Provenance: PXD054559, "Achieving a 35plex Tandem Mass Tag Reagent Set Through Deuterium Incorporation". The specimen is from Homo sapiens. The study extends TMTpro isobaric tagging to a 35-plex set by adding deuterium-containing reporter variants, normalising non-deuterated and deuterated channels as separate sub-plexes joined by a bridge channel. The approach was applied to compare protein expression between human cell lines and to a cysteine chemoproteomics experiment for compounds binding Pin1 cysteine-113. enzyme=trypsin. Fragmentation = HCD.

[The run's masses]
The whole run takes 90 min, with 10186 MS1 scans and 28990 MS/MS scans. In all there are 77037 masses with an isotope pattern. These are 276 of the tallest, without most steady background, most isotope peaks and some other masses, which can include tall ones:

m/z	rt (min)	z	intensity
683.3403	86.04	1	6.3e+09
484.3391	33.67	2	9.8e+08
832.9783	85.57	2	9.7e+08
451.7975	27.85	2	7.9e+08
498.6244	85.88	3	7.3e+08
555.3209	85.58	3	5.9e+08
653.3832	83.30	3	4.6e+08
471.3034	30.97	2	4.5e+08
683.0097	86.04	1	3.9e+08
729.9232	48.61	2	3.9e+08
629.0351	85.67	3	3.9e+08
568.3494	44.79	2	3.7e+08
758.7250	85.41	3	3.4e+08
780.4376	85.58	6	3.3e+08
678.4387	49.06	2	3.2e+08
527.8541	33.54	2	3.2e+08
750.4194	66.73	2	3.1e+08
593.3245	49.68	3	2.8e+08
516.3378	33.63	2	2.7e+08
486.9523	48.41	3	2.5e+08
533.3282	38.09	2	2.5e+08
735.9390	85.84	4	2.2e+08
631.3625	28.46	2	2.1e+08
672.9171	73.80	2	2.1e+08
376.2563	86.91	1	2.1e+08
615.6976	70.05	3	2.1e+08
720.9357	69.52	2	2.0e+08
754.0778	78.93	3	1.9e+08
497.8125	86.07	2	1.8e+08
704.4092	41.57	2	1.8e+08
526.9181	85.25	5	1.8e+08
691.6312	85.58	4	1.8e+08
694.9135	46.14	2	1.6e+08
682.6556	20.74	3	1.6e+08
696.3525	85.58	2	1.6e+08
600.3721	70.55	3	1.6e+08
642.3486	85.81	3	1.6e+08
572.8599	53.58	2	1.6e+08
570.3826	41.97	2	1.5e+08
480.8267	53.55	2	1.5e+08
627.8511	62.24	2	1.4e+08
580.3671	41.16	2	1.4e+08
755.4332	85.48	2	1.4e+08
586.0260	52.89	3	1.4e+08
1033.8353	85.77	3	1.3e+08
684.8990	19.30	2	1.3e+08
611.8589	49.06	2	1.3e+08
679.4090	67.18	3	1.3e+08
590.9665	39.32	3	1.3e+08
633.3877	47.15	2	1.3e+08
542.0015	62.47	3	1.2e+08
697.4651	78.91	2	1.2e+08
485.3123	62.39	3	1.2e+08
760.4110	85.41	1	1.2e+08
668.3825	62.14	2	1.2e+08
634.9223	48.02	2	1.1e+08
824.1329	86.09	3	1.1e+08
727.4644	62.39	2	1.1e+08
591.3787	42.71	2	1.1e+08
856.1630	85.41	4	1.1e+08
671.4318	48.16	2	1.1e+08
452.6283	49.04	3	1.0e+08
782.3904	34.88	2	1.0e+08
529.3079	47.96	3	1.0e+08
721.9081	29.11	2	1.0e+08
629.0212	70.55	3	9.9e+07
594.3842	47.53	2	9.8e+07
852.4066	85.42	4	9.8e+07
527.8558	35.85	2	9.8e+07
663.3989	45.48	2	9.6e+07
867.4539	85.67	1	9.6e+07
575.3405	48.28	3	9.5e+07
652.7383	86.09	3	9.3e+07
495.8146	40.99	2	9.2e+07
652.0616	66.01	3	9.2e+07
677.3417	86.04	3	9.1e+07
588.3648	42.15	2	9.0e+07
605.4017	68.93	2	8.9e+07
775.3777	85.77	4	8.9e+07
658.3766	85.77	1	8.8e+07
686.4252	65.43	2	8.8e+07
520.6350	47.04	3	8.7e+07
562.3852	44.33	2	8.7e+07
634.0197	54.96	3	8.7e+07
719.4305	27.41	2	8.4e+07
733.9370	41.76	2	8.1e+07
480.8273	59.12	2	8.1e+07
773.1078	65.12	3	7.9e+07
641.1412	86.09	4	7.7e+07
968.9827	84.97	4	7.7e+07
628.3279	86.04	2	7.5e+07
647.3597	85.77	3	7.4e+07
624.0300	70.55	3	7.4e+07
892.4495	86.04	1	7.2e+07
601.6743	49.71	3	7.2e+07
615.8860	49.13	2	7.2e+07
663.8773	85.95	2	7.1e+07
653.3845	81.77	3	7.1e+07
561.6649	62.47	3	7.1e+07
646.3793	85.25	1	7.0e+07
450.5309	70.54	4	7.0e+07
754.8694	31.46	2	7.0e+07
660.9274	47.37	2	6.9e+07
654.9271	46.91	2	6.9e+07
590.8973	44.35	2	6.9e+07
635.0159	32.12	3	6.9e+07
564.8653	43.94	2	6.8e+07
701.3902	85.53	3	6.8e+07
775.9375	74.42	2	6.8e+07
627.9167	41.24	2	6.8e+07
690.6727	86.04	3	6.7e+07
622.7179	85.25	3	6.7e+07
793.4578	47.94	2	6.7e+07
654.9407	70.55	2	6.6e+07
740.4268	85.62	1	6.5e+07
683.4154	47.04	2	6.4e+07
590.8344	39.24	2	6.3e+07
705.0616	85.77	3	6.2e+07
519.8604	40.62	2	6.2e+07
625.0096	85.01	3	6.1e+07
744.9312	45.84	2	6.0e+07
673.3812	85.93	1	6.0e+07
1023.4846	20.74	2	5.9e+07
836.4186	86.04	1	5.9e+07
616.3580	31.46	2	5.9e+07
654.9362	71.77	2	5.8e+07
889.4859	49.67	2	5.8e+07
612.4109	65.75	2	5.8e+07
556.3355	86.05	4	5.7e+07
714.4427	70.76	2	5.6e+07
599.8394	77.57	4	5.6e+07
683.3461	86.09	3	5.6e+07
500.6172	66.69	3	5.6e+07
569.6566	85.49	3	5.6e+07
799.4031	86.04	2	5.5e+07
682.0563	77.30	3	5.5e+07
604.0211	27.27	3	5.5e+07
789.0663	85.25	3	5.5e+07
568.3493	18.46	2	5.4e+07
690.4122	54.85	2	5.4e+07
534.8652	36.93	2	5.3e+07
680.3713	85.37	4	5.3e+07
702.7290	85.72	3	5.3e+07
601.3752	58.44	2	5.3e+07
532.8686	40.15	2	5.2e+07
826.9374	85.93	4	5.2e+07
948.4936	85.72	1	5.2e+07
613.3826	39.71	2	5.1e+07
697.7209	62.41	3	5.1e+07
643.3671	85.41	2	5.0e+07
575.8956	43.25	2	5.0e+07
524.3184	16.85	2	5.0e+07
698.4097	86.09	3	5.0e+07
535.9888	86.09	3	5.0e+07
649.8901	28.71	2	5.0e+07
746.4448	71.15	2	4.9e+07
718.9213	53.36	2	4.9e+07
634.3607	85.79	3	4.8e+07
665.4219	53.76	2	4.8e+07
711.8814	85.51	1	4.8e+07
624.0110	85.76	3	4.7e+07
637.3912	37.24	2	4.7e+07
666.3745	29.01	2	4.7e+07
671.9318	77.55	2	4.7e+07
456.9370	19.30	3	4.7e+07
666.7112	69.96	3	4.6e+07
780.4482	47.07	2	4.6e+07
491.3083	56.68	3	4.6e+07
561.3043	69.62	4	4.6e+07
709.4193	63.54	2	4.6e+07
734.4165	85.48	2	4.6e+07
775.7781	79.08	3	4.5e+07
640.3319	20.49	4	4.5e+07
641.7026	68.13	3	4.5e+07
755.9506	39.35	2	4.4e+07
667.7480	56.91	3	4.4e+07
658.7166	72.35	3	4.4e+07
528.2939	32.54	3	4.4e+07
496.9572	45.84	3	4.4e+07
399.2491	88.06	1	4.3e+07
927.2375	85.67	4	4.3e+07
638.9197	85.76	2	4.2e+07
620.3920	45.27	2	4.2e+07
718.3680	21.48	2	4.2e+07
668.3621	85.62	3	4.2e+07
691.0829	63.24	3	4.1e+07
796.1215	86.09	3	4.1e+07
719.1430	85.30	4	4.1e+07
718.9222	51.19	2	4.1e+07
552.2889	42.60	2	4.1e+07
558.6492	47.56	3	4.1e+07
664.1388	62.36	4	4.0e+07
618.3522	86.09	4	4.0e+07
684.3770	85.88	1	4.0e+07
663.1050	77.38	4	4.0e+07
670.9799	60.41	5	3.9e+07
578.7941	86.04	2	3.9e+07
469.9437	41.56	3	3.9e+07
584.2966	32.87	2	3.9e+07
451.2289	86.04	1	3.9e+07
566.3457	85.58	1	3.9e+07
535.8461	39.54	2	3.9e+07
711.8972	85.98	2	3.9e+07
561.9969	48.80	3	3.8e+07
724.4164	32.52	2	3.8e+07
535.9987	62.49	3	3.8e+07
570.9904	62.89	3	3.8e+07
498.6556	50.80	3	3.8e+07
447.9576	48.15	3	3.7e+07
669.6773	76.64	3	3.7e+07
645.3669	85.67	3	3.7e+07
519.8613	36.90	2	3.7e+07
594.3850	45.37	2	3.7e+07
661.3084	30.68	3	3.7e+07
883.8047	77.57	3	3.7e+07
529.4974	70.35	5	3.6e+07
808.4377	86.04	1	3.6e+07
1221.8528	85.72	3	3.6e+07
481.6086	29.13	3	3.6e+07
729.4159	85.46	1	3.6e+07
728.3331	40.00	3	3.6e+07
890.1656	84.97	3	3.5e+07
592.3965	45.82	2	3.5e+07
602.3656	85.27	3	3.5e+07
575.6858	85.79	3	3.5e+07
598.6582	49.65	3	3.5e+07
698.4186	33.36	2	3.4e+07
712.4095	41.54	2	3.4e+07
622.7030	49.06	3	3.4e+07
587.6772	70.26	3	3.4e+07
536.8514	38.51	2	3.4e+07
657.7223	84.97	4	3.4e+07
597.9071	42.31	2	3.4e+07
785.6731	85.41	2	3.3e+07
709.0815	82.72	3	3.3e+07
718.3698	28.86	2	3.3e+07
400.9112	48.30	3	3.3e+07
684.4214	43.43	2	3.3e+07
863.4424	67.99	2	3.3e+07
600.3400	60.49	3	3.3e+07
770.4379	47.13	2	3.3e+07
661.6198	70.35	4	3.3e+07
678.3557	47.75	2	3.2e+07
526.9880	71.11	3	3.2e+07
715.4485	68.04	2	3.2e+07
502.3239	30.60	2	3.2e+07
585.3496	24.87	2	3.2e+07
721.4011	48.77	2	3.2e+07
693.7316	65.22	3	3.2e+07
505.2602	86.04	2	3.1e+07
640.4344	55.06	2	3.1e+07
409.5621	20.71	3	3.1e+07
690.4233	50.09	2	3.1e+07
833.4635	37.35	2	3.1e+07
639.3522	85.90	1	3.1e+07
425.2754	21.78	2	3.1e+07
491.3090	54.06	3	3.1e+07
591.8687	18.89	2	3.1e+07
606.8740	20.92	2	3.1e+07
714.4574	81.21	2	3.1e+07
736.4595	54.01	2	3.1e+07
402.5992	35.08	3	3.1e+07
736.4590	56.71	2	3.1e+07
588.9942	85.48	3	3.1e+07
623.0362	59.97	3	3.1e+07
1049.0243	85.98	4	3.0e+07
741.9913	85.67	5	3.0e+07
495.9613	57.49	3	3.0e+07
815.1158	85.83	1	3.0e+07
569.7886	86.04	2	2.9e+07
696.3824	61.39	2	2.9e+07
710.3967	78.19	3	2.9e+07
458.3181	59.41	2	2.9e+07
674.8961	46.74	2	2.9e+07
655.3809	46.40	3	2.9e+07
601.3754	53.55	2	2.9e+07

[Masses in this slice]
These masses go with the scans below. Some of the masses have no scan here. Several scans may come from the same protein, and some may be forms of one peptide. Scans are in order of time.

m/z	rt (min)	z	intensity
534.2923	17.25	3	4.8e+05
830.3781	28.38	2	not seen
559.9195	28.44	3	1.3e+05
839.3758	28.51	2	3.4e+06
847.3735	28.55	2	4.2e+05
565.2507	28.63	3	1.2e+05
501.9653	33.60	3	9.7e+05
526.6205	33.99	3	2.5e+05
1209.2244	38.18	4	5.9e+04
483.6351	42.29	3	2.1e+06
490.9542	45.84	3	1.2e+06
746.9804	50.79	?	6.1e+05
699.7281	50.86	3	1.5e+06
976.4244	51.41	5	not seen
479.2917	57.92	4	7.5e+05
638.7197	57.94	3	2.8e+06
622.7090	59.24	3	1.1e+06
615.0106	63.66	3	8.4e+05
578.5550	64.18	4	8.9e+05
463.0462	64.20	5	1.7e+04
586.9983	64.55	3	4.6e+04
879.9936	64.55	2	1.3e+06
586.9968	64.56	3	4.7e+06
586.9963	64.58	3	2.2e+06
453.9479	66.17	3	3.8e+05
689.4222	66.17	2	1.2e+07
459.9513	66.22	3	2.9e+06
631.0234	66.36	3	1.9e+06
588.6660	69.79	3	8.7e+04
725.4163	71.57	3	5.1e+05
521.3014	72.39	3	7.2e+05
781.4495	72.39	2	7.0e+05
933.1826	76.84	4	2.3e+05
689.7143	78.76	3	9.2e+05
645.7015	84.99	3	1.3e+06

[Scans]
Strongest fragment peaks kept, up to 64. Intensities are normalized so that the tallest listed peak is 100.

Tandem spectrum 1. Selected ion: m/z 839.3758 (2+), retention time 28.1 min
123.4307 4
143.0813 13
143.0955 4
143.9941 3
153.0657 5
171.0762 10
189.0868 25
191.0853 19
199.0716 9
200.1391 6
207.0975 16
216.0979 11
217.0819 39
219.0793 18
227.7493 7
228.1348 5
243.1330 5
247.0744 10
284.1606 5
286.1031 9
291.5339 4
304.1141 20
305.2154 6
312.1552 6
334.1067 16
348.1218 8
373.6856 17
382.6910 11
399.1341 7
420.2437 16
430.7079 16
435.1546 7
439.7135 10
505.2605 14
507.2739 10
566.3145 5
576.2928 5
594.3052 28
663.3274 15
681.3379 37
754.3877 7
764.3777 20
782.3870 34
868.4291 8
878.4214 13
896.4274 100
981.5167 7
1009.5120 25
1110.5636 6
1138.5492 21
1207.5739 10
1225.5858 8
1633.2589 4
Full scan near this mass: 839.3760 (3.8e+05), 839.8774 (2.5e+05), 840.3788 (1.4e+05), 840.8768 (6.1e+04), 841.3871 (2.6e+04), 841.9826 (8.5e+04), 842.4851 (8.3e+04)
Annotated peaks:
mz,ion
189.09,y2-H2O
191.09,int SM-CO
199.07,int ES-H2O
200.14,int NL-CO
207.10,y2
216.10,int TN
217.08,int ES
219.08,int SM
228.13,int NL
243.13,int LE
247.07,int MD
304.11,y3-H2O
305.22,whole tag
334.11,int SMD
348.12,int ESM
420.24,b1
435.15,y4-H2O
507.27,b2
566.31,a3
576.29,b3-H2O
594.31,b3
663.33,b4-H2O
681.34,b4
754.39,a5
764.38,b5-H2O
782.39,b5
868.43,a6
878.42,b6-H2O
896.43,b6
981.52,a7
1009.51,b7
1110.56,a8
1138.55,b8
1207.57,b9-H2O
1225.59,b9
Top hit: [+304.2071]-DSSSTNLESMDTS
Assignment confidence: 0.99
Other candidates: none found

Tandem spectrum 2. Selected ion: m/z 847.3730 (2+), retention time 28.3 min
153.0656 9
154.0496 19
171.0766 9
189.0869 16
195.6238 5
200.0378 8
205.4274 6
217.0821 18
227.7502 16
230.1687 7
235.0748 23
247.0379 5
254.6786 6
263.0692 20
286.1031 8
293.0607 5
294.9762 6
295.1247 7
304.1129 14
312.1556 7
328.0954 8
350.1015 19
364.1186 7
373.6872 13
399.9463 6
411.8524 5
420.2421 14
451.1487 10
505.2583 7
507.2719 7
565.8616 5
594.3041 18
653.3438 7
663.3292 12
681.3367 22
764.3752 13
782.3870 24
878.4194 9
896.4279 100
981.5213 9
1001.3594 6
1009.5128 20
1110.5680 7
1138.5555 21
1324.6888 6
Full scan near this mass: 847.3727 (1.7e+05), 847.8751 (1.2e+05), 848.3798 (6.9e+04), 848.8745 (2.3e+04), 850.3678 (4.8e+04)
Relative to scan 1, the neutral mass is about 15.99 Da heavier. Shared peaks include scan 1's b1, b2, b3, b4, b5, b6, b7 and b8.
Annotated peaks:
mz,ion
189.09,y2-H2O
217.08,int ES
235.07,int SM[+15.9949]
263.07,int M[+15.9949]D
304.11,y3-H2O
350.10,int SM[+15.9949]D
364.12,int ESM[+15.9949]
420.24,b1
451.15,y4-H2O
507.27,b2
594.30,b3
653.34,a4
663.33,b4-H2O
681.34,b4
764.38,b5-H2O
782.39,b5
878.42,b6-H2O
896.43,b6
981.52,a7
1009.51,b7
1138.56,b8
Top hit: [+304.2071]-DSSSTNLESM[+15.9949]DTS
Assignment confidence: 0.99
Other candidates: none found

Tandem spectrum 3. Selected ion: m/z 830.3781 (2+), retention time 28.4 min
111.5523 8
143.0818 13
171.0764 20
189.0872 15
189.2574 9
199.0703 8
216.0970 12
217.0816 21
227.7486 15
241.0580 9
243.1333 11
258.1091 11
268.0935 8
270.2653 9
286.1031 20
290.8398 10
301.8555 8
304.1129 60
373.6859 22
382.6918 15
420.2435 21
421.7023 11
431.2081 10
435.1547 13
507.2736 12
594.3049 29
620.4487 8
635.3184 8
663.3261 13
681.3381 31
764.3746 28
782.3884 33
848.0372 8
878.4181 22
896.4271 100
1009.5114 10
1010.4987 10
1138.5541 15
Compared with scan 1, the neutral mass is about 18.00 Da lighter. The peaks in common include scan 1's b1, b2, b3, b4, b5, b6, b7 and b8.
Annotated peaks:
mz,ion
171.08,y2-H2O
189.09,y2
199.07,int DT[-18.0106]
216.10,int TN
217.08,int ES
243.13,int LE
286.10,y3-H2O
304.11,y3
420.24,b1
435.15,y4
507.27,b2
594.30,b3
663.33,b4-H2O
681.34,b4
764.37,b5-H2O
782.39,b5
878.42,b6-H2O
896.43,b6
1009.51,b7
1138.55,b8
Top hit: [+304.2071]-DSSSTNLESMDT[-18.0106]S
Assignment confidence: 0.55
Other candidates: [+304.2071]-DSSSTNLESMDTS[-18.0106] 0.35
The site of the modification is ambiguous.

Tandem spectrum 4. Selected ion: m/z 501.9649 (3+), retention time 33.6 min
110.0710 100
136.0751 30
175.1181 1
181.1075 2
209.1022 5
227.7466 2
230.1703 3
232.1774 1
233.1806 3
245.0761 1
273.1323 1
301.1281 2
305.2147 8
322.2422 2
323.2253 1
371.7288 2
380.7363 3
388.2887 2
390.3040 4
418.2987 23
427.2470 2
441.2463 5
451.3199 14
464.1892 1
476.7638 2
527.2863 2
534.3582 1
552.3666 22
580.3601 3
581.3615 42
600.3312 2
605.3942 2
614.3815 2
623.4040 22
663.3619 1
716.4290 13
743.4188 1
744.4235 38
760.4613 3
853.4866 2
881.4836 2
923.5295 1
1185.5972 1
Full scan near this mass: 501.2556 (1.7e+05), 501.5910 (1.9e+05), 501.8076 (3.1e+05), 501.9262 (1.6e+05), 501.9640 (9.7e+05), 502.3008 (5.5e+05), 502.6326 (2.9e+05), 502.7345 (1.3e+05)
Annotated peaks:
mz,ion
110.07,imm. H
136.08,imm. Y
181.11,int HA-CO
209.10,int HA
273.13,int YH-CO
301.13,int YH
305.21,whole tag
371.73,y4-H2O^2+
380.74,y4^2+
390.30,a1
418.30,b1
441.25,b4^2+
451.32,y1
464.19,int YYH
476.76,b5^2+
527.29,b6^2+
534.36,y2-H2O
552.37,y2
581.36,b2
605.39,y3-H2O
623.40,y3
716.43,a3
744.42,b3
760.46,y4
853.49,a4
881.48,b4
923.53,y5
Top hit: [+304.2071]-LYYHATK[+304.2071]
Assignment confidence: 0.99
Other candidates: none found

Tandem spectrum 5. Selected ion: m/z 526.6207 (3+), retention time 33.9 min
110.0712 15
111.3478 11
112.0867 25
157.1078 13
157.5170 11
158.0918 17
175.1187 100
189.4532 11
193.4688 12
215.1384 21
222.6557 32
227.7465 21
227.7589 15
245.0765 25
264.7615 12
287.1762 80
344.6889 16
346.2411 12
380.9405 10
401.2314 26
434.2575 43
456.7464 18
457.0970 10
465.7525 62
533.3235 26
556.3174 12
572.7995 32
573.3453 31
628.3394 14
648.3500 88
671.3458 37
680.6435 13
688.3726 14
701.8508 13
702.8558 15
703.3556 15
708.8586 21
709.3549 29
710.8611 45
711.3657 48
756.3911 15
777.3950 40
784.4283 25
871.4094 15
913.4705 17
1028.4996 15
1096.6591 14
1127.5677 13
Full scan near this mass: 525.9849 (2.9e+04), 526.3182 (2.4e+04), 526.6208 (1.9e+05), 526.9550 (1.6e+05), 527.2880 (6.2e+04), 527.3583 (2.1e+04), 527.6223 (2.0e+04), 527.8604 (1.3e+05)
Annotated peaks:
mz,ion
112.09,imm. R-NH3
157.11,y1-H2O
158.09,y1-NH3
175.12,y1
222.66,y3^2+
245.08,int DE
287.18,y4^2+
344.69,y5^2+
401.23,y6^2+
434.26,b1
456.75,y7-H2O^2+
465.75,y7^2+
533.32,b2
556.32,y4-NH3
572.80,y9^2+
573.35,y4
648.35,b3
671.35,y5-NH3
688.37,y5
777.40,b4
784.43,y6-NH3
913.47,y7-NH3
1028.50,y8-NH3
1127.57,y9-NH3
Top hit: [+304.2071]-EVDEIDEIRR
Assignment confidence: 0.99
Other candidates: none found

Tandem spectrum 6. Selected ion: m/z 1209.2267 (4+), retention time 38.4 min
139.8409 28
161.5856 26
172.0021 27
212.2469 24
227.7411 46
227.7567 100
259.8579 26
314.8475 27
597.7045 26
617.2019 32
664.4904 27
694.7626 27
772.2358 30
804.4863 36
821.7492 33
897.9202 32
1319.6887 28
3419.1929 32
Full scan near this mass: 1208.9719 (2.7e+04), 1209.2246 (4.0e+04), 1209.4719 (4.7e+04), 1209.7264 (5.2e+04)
Annotated peaks: no ion series assigned
Top hit: none found

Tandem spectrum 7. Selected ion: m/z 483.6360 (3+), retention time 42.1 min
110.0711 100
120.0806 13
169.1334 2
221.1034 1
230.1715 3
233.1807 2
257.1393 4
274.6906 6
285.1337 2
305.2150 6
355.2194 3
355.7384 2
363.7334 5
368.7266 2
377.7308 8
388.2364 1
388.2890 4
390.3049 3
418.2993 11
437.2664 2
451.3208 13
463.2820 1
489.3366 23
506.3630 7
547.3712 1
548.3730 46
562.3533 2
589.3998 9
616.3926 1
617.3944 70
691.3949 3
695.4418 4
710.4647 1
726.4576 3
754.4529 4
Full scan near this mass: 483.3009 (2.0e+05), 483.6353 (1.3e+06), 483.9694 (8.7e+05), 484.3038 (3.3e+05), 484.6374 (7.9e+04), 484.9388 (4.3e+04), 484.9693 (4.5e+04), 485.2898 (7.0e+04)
Annotated peaks:
mz,ion
110.07,imm. H
120.08,imm. F
257.14,int HF-CO
274.69,y2^2+
285.13,int HF
305.22,whole tag
368.73,b4-H2O^2+
377.73,b4^2+
390.30,a1
418.30,b1
451.32,y1
489.34,b2
548.37,y2
589.40,a3
617.39,b3
695.44,y3
726.46,a4
754.45,b4
Top hit: [+304.2071]-LAQHFPK[+304.2071]
Assignment confidence: 0.99
Other candidates: none found

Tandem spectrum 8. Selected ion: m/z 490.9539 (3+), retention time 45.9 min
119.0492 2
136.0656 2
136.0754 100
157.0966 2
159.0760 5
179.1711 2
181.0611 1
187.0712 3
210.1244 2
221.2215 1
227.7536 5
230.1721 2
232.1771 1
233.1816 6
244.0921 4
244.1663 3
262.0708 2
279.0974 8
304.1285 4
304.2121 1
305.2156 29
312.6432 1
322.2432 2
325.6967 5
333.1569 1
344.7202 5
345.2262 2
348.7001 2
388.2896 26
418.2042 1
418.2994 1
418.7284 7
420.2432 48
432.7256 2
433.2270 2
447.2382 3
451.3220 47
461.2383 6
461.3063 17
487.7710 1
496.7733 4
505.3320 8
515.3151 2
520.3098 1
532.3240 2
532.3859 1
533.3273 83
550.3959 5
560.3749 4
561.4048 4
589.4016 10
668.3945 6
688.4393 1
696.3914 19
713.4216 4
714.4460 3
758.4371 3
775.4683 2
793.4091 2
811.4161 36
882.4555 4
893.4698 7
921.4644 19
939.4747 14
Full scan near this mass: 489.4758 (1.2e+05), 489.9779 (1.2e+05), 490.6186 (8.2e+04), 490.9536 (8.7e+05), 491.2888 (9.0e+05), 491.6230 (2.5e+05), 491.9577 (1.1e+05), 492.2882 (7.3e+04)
Annotated peaks: no ion series assigned
Top hit: not identified

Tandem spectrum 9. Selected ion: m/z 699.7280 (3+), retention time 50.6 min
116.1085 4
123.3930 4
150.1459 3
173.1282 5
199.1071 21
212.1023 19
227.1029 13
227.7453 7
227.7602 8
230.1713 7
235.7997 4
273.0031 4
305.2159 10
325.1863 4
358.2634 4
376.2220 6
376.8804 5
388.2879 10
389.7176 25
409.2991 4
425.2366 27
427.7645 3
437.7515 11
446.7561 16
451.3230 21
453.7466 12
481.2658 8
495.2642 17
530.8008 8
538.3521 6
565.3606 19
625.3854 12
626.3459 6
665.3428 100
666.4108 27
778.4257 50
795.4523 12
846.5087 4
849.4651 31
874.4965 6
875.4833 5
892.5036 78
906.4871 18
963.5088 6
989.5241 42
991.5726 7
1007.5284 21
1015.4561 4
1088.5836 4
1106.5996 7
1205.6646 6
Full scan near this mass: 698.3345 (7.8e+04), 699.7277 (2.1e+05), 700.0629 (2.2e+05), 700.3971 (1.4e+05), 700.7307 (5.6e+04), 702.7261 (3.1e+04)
Annotated peaks:
mz,ion
199.11,int PE-CO
227.10,int PE
305.22,whole tag
389.72,y4-NH3^2+
425.24,int VVPE
437.75,y5-H2O^2+
446.76,y5^2+
451.32,y1
565.36,y2
665.34,b4
666.41,y3
778.43,b5
795.45,y4
849.47,b6
874.50,y5-H2O
875.48,y5-NH3
892.50,y5
906.49,b7
989.52,b8-H2O
991.57,y6
1007.53,b8
1088.58,b9-H2O
1106.60,b9
1205.66,b10
Top hit: [+304.2071]-STGDIAGTVVPETNK[+304.2071]
Assignment confidence: 0.99
Other candidates: none found

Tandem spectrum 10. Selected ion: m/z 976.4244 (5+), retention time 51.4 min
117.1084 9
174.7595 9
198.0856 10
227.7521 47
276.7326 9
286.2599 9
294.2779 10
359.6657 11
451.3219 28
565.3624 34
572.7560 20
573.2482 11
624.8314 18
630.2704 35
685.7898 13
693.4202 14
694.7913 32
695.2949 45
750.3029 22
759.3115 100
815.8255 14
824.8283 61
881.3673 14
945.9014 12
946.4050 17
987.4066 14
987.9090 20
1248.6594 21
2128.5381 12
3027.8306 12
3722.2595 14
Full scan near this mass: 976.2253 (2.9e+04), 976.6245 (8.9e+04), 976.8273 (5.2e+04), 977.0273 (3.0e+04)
Annotated peaks:
mz,ion
451.32,y1
565.36,y2
572.76,b7^2+
624.83,y8^2+
630.27,b8^2+
685.79,b9-H2O^2+
693.42,y3
694.79,b9^2+
695.29,b9^2+ iso1
750.30,b10-H2O^2+
759.31,b10^2+
815.83,b11-H2O^2+
824.83,b11^2+
881.37,b12^2+
945.90,b13^2+
946.41,b13^2+ iso1
987.41,b14-H2O^2+
987.91,b14-H2O^2+ iso1
1248.66,y8
Top hit: [+304.2071]-DLHDDDEDEEMLETADGESMNTEESNQGSTPSDQQQNK[+304.2071] via the M+1 peak
Assignment confidence: 0.80
Other candidates: none found

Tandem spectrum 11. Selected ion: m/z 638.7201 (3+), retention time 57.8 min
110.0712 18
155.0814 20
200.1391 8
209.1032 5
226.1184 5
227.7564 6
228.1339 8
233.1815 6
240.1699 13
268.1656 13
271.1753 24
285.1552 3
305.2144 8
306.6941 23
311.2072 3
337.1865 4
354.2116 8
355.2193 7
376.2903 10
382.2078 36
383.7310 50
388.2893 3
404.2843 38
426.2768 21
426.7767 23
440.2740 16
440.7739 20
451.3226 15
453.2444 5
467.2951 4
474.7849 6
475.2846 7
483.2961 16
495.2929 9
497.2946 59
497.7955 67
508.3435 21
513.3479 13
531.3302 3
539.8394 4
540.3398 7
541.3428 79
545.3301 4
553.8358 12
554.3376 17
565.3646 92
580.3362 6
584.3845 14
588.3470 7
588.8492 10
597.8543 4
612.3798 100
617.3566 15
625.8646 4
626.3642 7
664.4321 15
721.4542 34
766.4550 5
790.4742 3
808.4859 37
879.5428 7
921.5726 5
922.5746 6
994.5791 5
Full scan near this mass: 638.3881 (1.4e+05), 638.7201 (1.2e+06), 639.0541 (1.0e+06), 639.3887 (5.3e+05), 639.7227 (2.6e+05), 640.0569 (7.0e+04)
Annotated peaks:
mz,ion
110.07,imm. H
155.08,int PG
200.14,int LN-CO
209.10,int HA
226.12,int APG
228.13,int LN
268.17,int PGL
271.18,b2^2+
285.16,int GLN
305.21,whole tag
306.69,b3^2+
355.22,b4^2+
376.29,a1
382.21,int PGLN
383.73,b5^2+
404.28,b1
440.27,b6^2+
451.32,y1
495.29,int PGLNL
497.29,b7^2+
497.80,b7^2+ iso1
508.34,y2
513.35,a2
541.34,b2
553.84,b8^2+
565.36,y3
584.38,a3
588.35,b9-H2O^2+
588.85,b9-H2O^2+ iso1
612.38,b3
617.36,b10-NH3^2+
625.86,b10^2+
664.43,y4
721.45,y5
766.46,b5
790.47,y6-H2O
808.49,y6
879.54,b6
921.57,y7
Top hit: [+304.2071]-VHAPGLNLSGVGGK[+304.2071]
Assignment confidence: 0.99
Other candidates: none found

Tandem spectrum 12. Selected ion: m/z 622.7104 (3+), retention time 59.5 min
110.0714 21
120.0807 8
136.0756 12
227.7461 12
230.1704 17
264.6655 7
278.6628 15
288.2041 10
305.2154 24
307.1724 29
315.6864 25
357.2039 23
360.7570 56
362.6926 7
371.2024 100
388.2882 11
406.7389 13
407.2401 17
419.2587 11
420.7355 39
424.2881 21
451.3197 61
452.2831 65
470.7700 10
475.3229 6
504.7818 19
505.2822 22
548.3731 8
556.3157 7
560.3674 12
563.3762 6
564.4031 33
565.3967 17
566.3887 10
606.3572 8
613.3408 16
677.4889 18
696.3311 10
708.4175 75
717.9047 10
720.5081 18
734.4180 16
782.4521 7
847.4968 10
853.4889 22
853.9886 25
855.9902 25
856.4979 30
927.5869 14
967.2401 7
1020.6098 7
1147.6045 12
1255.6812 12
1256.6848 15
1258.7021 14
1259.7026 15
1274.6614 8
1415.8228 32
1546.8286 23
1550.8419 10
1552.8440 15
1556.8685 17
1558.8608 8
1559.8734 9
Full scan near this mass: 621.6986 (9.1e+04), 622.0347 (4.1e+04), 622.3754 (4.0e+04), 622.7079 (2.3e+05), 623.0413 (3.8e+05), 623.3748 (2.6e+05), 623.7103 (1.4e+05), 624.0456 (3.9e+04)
Annotated peaks:
mz,ion
110.07,imm. H
136.08,imm. Y
278.66,b2^2+
305.22,whole tag
307.17,b3^2+
362.69,b4-NH3^2+
371.20,b4^2+
419.26,b1
420.74,b5^2+
451.32,y1
504.78,b7-H2O^2+
505.28,b7-NH3^2+
556.32,b2
564.40,y2
613.34,b3
677.49,y3
927.59,y5
Top hit: [+304.2071]-NHGQVVSYLLK[+304.2071]
Assignment confidence: 0.99
Other candidates: none found

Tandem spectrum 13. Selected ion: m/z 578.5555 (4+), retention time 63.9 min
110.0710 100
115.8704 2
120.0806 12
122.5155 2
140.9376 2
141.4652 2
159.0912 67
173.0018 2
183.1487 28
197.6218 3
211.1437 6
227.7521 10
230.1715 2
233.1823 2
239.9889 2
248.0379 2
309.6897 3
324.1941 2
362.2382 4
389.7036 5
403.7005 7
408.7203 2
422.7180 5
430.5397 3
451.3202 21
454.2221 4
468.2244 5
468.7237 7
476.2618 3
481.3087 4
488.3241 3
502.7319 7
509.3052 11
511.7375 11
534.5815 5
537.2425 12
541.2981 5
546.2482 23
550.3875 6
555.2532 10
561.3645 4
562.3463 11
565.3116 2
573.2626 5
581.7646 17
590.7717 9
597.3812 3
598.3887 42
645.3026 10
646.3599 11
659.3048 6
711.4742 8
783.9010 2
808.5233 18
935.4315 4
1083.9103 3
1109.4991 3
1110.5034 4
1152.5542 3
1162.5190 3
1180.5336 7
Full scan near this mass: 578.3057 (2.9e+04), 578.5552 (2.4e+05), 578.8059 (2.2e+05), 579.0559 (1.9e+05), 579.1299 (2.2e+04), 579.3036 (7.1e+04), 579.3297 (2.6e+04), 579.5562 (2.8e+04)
Annotated peaks:
mz,ion
110.07,imm. H
120.08,imm. F
159.09,imm. W
183.15,int PI-CO
211.14,int PI
362.24,b1
403.70,b4^2+
451.32,y1
468.22,b5^2+
481.31,a2
502.73,b6-H2O^2+
509.31,b2
511.74,b6^2+
546.25,b7-H2O^2+
555.25,b7^2+
581.76,b8-H2O^2+
590.77,b8^2+
598.39,y2
646.36,b3
659.30,b9^2+
711.47,y3
808.52,y4
935.43,b5
1109.50,b7
1162.52,b8-H2O
1180.53,b8
Top hit: [+304.2071]-GFHC[+57.0215]ESSAHWPIFK[+304.2071]
Assignment confidence: 0.99
Other candidates: none found

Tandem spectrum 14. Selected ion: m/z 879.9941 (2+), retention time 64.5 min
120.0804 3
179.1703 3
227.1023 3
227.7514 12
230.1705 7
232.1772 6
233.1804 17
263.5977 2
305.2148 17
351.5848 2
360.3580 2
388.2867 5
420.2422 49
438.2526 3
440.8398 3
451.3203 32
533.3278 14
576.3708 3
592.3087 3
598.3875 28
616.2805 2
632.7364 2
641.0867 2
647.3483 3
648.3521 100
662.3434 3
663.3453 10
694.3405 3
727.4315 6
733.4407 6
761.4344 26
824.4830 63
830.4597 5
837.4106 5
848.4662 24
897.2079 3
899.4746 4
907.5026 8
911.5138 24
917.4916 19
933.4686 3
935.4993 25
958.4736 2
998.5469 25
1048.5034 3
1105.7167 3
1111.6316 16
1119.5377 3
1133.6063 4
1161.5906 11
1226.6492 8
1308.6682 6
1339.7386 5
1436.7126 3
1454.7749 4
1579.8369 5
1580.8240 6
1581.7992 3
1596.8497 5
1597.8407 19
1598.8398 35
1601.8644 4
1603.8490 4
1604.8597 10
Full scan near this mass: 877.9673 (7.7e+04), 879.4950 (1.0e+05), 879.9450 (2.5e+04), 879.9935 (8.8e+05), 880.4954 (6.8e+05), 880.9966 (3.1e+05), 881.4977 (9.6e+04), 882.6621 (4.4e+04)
Annotated peaks:
mz,ion
120.08,imm. F
227.10,int PE
305.21,whole tag
420.24,b1
451.32,y1
533.33,b2
598.39,y2
648.35,b3
727.43,y3
733.44,a4
761.43,b4
824.48,y4
830.46,b5-H2O
848.47,b5
907.50,a6
911.51,y5
917.49,b6-H2O
935.50,b6
998.55,y6
1111.63,y7
1133.61,a8
1161.59,b8
1226.65,y8
1308.67,b9
1339.74,y9
Top hit: [+304.2071]-DIDISSPEFK[+304.2071]
Assignment confidence: 0.99
Other candidates: none found

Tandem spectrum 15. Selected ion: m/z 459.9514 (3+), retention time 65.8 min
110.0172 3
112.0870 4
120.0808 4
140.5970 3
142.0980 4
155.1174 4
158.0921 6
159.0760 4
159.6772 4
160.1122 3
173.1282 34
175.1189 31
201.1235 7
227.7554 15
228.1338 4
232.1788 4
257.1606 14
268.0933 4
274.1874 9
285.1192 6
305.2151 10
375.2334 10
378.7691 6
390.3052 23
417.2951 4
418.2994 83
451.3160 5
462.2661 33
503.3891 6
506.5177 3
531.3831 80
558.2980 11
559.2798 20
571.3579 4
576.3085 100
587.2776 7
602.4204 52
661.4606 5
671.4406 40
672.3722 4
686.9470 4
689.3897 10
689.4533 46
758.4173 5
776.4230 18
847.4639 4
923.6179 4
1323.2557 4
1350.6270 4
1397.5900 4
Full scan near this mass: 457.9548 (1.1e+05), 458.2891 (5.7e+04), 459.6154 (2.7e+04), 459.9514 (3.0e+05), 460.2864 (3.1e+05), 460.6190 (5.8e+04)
Annotated peaks:
mz,ion
112.09,imm. R-NH3
158.09,y1-NH3
159.08,int AS
173.13,int SI-CO
175.12,y1
201.12,int SI
228.13,int IN
257.16,y2-NH3
274.19,y2
305.22,whole tag
375.23,y3
390.31,a1
418.30,b1
462.27,y4
503.39,a2
531.38,b2
558.30,y5-H2O
559.28,y5-NH3
576.31,y5
602.42,b3
661.46,a4
671.44,b4-H2O
672.37,y6-NH3
689.39,y6
689.45,b4
758.42,y7-H2O
776.42,y7
847.46,y8
Top hit: [+304.2071]-LLASINSTVR
Assignment confidence: 0.99
Other candidates: none found

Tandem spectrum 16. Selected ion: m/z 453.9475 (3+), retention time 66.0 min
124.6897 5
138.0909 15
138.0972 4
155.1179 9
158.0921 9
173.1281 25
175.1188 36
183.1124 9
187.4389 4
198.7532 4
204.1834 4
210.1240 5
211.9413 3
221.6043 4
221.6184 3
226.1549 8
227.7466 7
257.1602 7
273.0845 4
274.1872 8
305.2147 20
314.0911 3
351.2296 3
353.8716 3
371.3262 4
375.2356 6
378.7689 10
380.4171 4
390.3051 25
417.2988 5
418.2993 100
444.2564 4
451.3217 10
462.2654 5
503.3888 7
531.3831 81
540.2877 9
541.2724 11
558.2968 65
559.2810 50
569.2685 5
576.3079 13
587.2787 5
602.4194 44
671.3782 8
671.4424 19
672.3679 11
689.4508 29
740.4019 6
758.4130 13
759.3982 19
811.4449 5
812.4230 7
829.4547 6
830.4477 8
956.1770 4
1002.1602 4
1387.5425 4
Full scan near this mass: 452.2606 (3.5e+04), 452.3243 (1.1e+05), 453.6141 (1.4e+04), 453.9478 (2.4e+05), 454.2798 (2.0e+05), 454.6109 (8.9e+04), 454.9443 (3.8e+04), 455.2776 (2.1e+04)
Annotated peaks: no ion series assigned
Top hit: none found

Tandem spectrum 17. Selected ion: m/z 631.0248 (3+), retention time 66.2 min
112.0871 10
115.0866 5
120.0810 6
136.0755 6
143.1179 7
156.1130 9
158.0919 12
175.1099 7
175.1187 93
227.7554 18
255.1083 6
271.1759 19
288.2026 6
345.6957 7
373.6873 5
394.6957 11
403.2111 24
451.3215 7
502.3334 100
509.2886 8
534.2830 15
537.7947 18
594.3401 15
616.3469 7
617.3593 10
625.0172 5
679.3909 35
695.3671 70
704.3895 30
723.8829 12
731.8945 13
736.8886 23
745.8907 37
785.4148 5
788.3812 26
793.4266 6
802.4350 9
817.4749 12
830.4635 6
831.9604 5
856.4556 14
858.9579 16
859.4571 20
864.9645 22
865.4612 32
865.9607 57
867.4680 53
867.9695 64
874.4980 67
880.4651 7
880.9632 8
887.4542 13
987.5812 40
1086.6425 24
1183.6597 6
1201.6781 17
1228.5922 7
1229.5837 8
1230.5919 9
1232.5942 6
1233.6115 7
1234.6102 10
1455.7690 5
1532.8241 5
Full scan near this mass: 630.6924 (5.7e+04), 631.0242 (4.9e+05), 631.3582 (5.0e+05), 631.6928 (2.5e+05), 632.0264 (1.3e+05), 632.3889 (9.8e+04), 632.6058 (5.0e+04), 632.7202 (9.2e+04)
Annotated peaks:
mz,ion
112.09,imm. R-NH3
158.09,y1-NH3
175.12,y1
271.18,y2-NH3
288.20,y2
345.70,b3^2+
394.70,b4-NH3^2+
403.21,b4^2+
502.33,y4
509.29,b6^2+
534.28,b2
537.79,b7^2+
594.34,b8^2+
617.36,y5
625.02,precursor-H2O^3+
679.39,y12^2+
695.37,b10^2+
704.39,y6
736.89,b11-H2O^2+
745.89,b11^2+
788.38,b4-NH3
793.43,b12-H2O^2+
802.44,b12^2+
817.47,y7
874.50,y8
887.45,b5-NH3
987.58,y9
1086.64,y10
1183.66,y11-H2O
1201.68,y11
1455.77,y13-NH3
Top hit: [+304.2071]-NDRDVLGISDTLIR
Assignment confidence: 0.99
Other candidates: none found

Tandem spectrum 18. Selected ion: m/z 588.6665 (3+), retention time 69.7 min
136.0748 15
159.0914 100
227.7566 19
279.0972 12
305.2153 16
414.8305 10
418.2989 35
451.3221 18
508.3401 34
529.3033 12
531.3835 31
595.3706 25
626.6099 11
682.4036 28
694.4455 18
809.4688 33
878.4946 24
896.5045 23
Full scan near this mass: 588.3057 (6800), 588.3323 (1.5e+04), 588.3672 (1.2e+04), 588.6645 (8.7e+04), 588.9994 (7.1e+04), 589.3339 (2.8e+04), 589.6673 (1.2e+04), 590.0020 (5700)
Annotated peaks:
mz,ion
136.07,imm. Y
159.09,imm. W
279.10,int YD
305.22,whole tag
418.30,b1
451.32,y1
508.34,y2
531.38,b2
595.37,y3
682.40,y4
694.45,b3
809.47,b4
878.49,b5-H2O
896.50,b5
Top hit: [+304.2071]-LIYDSWSSGK[+304.2071]
Assignment confidence: 0.99
Other candidates: none found

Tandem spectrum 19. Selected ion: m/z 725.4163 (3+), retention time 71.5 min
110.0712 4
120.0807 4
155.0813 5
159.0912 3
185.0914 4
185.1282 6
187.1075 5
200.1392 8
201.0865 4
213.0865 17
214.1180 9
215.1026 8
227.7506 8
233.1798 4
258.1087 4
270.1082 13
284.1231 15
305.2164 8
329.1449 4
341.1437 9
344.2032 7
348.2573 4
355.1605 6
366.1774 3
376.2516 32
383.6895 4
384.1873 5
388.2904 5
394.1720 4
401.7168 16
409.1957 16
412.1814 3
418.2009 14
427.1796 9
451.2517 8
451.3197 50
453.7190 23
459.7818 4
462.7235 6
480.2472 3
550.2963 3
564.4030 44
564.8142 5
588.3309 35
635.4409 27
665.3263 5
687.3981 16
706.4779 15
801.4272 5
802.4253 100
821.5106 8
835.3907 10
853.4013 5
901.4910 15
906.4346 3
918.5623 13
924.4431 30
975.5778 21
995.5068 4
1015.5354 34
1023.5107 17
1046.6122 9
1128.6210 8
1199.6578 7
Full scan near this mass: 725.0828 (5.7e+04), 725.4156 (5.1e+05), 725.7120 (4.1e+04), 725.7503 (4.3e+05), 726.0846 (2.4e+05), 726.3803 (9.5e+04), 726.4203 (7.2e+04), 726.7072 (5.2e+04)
Annotated peaks:
mz,ion
155.08,int GP
185.09,int PD-CO
185.13,int IA
187.11,int DV-CO
213.09,int PD
214.12,int VN
215.10,int DV
258.11,int DAA
270.11,int GPD
284.12,int PDA
305.22,whole tag
329.14,int DVN
341.14,int AGPD
348.26,a1
355.16,int PDAA
376.25,b1
427.18,int PDVD
451.32,y1
459.78,y6^2+
564.40,y2
588.33,b3
635.44,y3
687.40,b4
706.48,y4
802.43,b5
821.51,y5
901.49,b6
918.56,y6
975.58,y7
1015.54,b7
1046.61,y8
1128.62,b8
1199.66,b9
Top hit: [+304.2071]-APDVDVNIAGPDAALK[+304.2071]
Assignment confidence: 0.99
Other candidates: none found

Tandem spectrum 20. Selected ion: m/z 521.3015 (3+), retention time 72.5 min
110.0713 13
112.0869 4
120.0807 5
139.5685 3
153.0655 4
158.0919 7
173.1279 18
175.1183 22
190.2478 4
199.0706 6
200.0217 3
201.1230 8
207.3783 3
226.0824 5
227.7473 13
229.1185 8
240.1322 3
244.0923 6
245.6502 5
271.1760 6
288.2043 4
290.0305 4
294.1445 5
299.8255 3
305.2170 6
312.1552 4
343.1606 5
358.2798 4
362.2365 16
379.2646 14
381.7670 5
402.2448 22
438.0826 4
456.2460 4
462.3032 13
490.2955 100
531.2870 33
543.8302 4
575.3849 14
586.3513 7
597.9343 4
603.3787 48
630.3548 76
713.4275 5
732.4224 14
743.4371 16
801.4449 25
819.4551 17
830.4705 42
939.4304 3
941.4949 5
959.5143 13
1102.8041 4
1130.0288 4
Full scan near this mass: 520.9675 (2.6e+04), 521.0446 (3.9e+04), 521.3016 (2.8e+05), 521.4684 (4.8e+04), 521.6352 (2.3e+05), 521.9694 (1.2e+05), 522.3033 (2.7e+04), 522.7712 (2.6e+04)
Annotated peaks:
mz,ion
112.09,imm. R-NH3
158.09,y1-NH3
173.13,int SI-CO
175.12,y1
201.12,int SI
226.08,int EN-H2O
229.12,int VE
244.09,int EN
271.18,y2-NH3
288.20,y2
343.16,int VEN
362.24,b1
402.24,y3
456.25,int IVEN
462.30,a2
490.30,b2
531.29,y4
575.38,a3
586.35,b3-NH3
603.38,b3
630.35,y5
732.42,b4
743.44,y6
801.44,b5-H2O
819.46,b5
830.47,y7
941.49,y8-H2O
959.51,y8
Top hit: [+304.2071]-GQLESIVENIR
Assignment confidence: 0.99
Other candidates: none found

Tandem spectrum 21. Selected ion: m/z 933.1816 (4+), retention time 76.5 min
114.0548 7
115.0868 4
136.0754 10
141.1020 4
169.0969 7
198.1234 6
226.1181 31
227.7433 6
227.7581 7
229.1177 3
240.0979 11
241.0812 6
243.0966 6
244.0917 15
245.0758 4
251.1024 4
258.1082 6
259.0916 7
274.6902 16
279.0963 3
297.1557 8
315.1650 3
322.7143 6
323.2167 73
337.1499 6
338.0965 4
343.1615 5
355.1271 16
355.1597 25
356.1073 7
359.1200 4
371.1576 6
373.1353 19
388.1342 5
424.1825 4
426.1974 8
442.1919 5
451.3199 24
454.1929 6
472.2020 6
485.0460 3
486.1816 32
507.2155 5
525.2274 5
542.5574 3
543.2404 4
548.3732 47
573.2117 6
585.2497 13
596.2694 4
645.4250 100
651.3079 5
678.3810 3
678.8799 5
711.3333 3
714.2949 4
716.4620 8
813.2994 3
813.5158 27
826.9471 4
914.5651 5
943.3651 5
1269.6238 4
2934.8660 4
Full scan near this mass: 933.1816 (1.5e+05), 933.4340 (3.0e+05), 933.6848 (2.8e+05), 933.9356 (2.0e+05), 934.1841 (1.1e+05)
Annotated peaks:
mz,ion
114.05,b1
136.08,imm. Y
141.10,int AP-CO
169.10,int AP
198.12,int PQ-CO
226.12,int PQ
229.12,int VE
240.10,int EQ-H2O
241.08,int EE-H2O
243.10,b2
244.09,int QD
245.08,int DE
251.10,int DY-CO
258.11,int EQ
259.09,int EE
274.69,y2^2+
279.10,int DY
297.16,int PQA
323.22,y3^2+
337.15,int EPQ-H2O
343.16,a3
355.13,int EQD-H2O
355.16,int EPQ
359.12,int END
371.16,b3
373.14,int EQD
388.13,int EEE
426.20,int EPQA
442.19,int PQES
451.32,y1
472.20,int EQDV
486.18,b4
543.24,int PQEST
548.37,y2
585.25,b5
645.43,y3
651.31,int PQAPQE
678.38,y10^2+
678.88,y10^2+ iso1
714.29,b6
716.46,y4
813.52,y5
914.57,y6
943.37,b8
Top hit: [+42.0106]-AEQDVENDLLDYDEEEEPQAPQESTPAPPK[+304.2071]
Assignment confidence: 0.90
Other candidates: none found

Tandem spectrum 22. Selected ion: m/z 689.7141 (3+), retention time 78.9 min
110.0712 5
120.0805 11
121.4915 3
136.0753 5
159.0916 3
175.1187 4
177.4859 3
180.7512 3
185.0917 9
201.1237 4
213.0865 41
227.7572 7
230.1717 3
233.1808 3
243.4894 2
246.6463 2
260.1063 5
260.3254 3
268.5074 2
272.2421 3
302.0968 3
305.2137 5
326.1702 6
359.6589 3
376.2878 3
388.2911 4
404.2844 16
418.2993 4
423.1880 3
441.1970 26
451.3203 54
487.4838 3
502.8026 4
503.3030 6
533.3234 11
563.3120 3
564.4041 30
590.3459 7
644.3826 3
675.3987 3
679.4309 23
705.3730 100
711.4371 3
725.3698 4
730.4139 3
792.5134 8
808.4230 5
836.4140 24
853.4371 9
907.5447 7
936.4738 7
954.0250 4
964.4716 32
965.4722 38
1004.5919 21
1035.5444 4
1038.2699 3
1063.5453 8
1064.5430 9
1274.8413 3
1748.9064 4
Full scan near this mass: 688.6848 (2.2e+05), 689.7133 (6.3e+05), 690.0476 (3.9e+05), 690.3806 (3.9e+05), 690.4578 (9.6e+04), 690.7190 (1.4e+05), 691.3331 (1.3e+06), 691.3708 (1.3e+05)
Annotated peaks:
mz,ion
185.09,int PD-CO
213.09,int PD
260.11,int MQ
302.10,int EGD
305.21,whole tag
326.17,int PDL
376.29,a1
404.28,b1
441.20,int PDLD
451.32,y1
502.80,y6^2+
533.32,b2
564.40,y2
590.35,b3
679.43,y3
705.37,b4
792.51,y4
808.42,a5
836.41,b5
907.54,y5
936.47,a6
964.47,b6
965.47,b6 iso1
1004.59,y6
1035.54,a7
1063.55,b7
1064.54,b7 iso1
Top hit: [+304.2071]-VEGDMQVPDLDIK[+304.2071]
Assignment confidence: 0.99
Other candidates: none found

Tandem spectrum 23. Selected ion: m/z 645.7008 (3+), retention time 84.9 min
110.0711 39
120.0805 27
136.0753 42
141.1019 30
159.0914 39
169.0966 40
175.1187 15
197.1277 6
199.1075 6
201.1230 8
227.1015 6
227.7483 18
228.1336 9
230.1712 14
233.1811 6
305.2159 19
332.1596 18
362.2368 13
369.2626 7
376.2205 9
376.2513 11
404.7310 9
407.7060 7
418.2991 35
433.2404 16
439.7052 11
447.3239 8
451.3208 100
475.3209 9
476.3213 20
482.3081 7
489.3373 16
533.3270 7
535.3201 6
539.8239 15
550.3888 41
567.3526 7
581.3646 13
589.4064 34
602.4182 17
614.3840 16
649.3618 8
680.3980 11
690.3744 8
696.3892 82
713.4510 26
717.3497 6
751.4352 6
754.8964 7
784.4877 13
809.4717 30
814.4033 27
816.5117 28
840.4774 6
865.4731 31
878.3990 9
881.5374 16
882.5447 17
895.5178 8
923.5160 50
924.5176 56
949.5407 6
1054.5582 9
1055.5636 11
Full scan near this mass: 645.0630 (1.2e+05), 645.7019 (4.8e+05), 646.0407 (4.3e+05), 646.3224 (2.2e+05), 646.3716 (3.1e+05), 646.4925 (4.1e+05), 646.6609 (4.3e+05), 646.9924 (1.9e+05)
Annotated peaks:
mz,ion
136.08,imm. Y
305.22,whole tag
332.16,int PAY
418.30,b1
451.32,y1
550.39,y2
581.36,b2
696.39,b3
713.45,y3
784.49,y4
809.47,b4
881.54,y5
882.54,y5 iso1
895.52,a5
923.52,b5
924.52,b5 iso1
1054.56,b6
1055.56,b6 iso1
Top hit: [+304.2071]-LYDLNMPAYVK[+304.2071]
Assignment confidence: 0.99
Other candidates: none found

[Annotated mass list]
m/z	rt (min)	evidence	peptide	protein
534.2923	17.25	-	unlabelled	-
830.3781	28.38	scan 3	[+304.2071]-DSSSTNLESMDT[-18.0106]S (site uncertain)	CAND1
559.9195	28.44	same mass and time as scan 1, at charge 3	[+304.2071]-DSSSTNLESMDTS	CAND1
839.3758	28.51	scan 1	[+304.2071]-DSSSTNLESMDTS	CAND1
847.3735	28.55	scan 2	[+304.2071]-DSSSTNLESM[+15.9949]DTS	CAND1
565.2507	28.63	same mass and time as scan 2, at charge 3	[+304.2071]-DSSSTNLESM[+15.9949]DTS	CAND1
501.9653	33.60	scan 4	[+304.2071]-LYYHATK[+304.2071]	TBK1
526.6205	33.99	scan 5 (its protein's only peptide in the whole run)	[+304.2071]-EVDEIDEIRR	TCEAL9 (rests on one peptide)
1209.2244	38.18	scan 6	unlabelled	-
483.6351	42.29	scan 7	[+304.2071]-LAQHFPK[+304.2071]	TBK1
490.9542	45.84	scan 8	unlabelled	-
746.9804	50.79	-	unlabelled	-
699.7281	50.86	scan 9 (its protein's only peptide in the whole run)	[+304.2071]-STGDIAGTVVPETNK[+304.2071]	TJP2 (rests on one peptide)
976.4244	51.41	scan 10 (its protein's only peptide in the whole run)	[+304.2071]-DLHDDDEDEEMLETADGESMNTEESNQGSTPSDQQQNK[+304.2071] via the M+1 peak (uncertain)	PPP1R2B (or a close relative), if the peptide is right (rests on one peptide)
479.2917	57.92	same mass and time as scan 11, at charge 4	[+304.2071]-VHAPGLNLSGVGGK[+304.2071]	AHNAK
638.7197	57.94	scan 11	[+304.2071]-VHAPGLNLSGVGGK[+304.2071]	AHNAK
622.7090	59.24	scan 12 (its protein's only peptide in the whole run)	[+304.2071]-NHGQVVSYLLK[+304.2071]	ANKRD40 (rests on one peptide)
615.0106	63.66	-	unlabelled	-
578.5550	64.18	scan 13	[+304.2071]-GFHC[+57.0215]ESSAHWPIFK[+304.2071]	EIF3B
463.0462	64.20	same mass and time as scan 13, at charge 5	[+304.2071]-GFHC[+57.0215]ESSAHWPIFK[+304.2071]	EIF3B
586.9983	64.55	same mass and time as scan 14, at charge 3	[+304.2071]-DIDISSPEFK[+304.2071]	AHNAK
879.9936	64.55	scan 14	[+304.2071]-DIDISSPEFK[+304.2071]	AHNAK
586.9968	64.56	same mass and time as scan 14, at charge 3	[+304.2071]-DIDISSPEFK[+304.2071]	AHNAK
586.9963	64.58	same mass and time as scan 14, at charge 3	[+304.2071]-DIDISSPEFK[+304.2071]	AHNAK
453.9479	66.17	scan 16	unlabelled	-
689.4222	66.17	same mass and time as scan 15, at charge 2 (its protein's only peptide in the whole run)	[+304.2071]-LLASINSTVR	DDB1 (rests on one peptide)
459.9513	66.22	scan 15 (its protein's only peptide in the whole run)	[+304.2071]-LLASINSTVR	DDB1 (rests on one peptide)
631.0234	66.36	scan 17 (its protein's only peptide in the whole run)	[+304.2071]-NDRDVLGISDTLIR	CTH (rests on one peptide)
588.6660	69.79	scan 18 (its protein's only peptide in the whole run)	[+304.2071]-LIYDSWSSGK[+304.2071]	CRYM (rests on one peptide)
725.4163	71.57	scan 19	[+304.2071]-APDVDVNIAGPDAALK[+304.2071]	AHNAK
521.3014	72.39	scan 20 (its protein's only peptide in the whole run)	[+304.2071]-GQLESIVENIR	PFKL (rests on one peptide)
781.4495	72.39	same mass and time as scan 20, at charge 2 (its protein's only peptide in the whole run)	[+304.2071]-GQLESIVENIR	PFKL (rests on one peptide)
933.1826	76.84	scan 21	[+42.0106]-AEQDVENDLLDYDEEEEPQAPQESTPAPPK[+304.2071]	DDX39A
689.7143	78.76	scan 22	[+304.2071]-VEGDMQVPDLDIK[+304.2071]	AHNAK
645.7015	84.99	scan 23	[+304.2071]-LYDLNMPAYVK[+304.2071]	NCK1

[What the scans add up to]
- Scans 4 and 7: 2 peptides of Serine/threonine-protein kinase TBK1 (TBK1, Q9UHD2). These scans cover residues 366-372 and 590-596 of its 729 residues.
- Scans 11, 14, 19 and 22: 4 peptides of Neuroblast differentiation-associated protein AHNAK (AHNAK, Q09666). These scans cover residues 172-181, 3898-3910, 5057-5072 and 5324-5337 of its 5890 residues.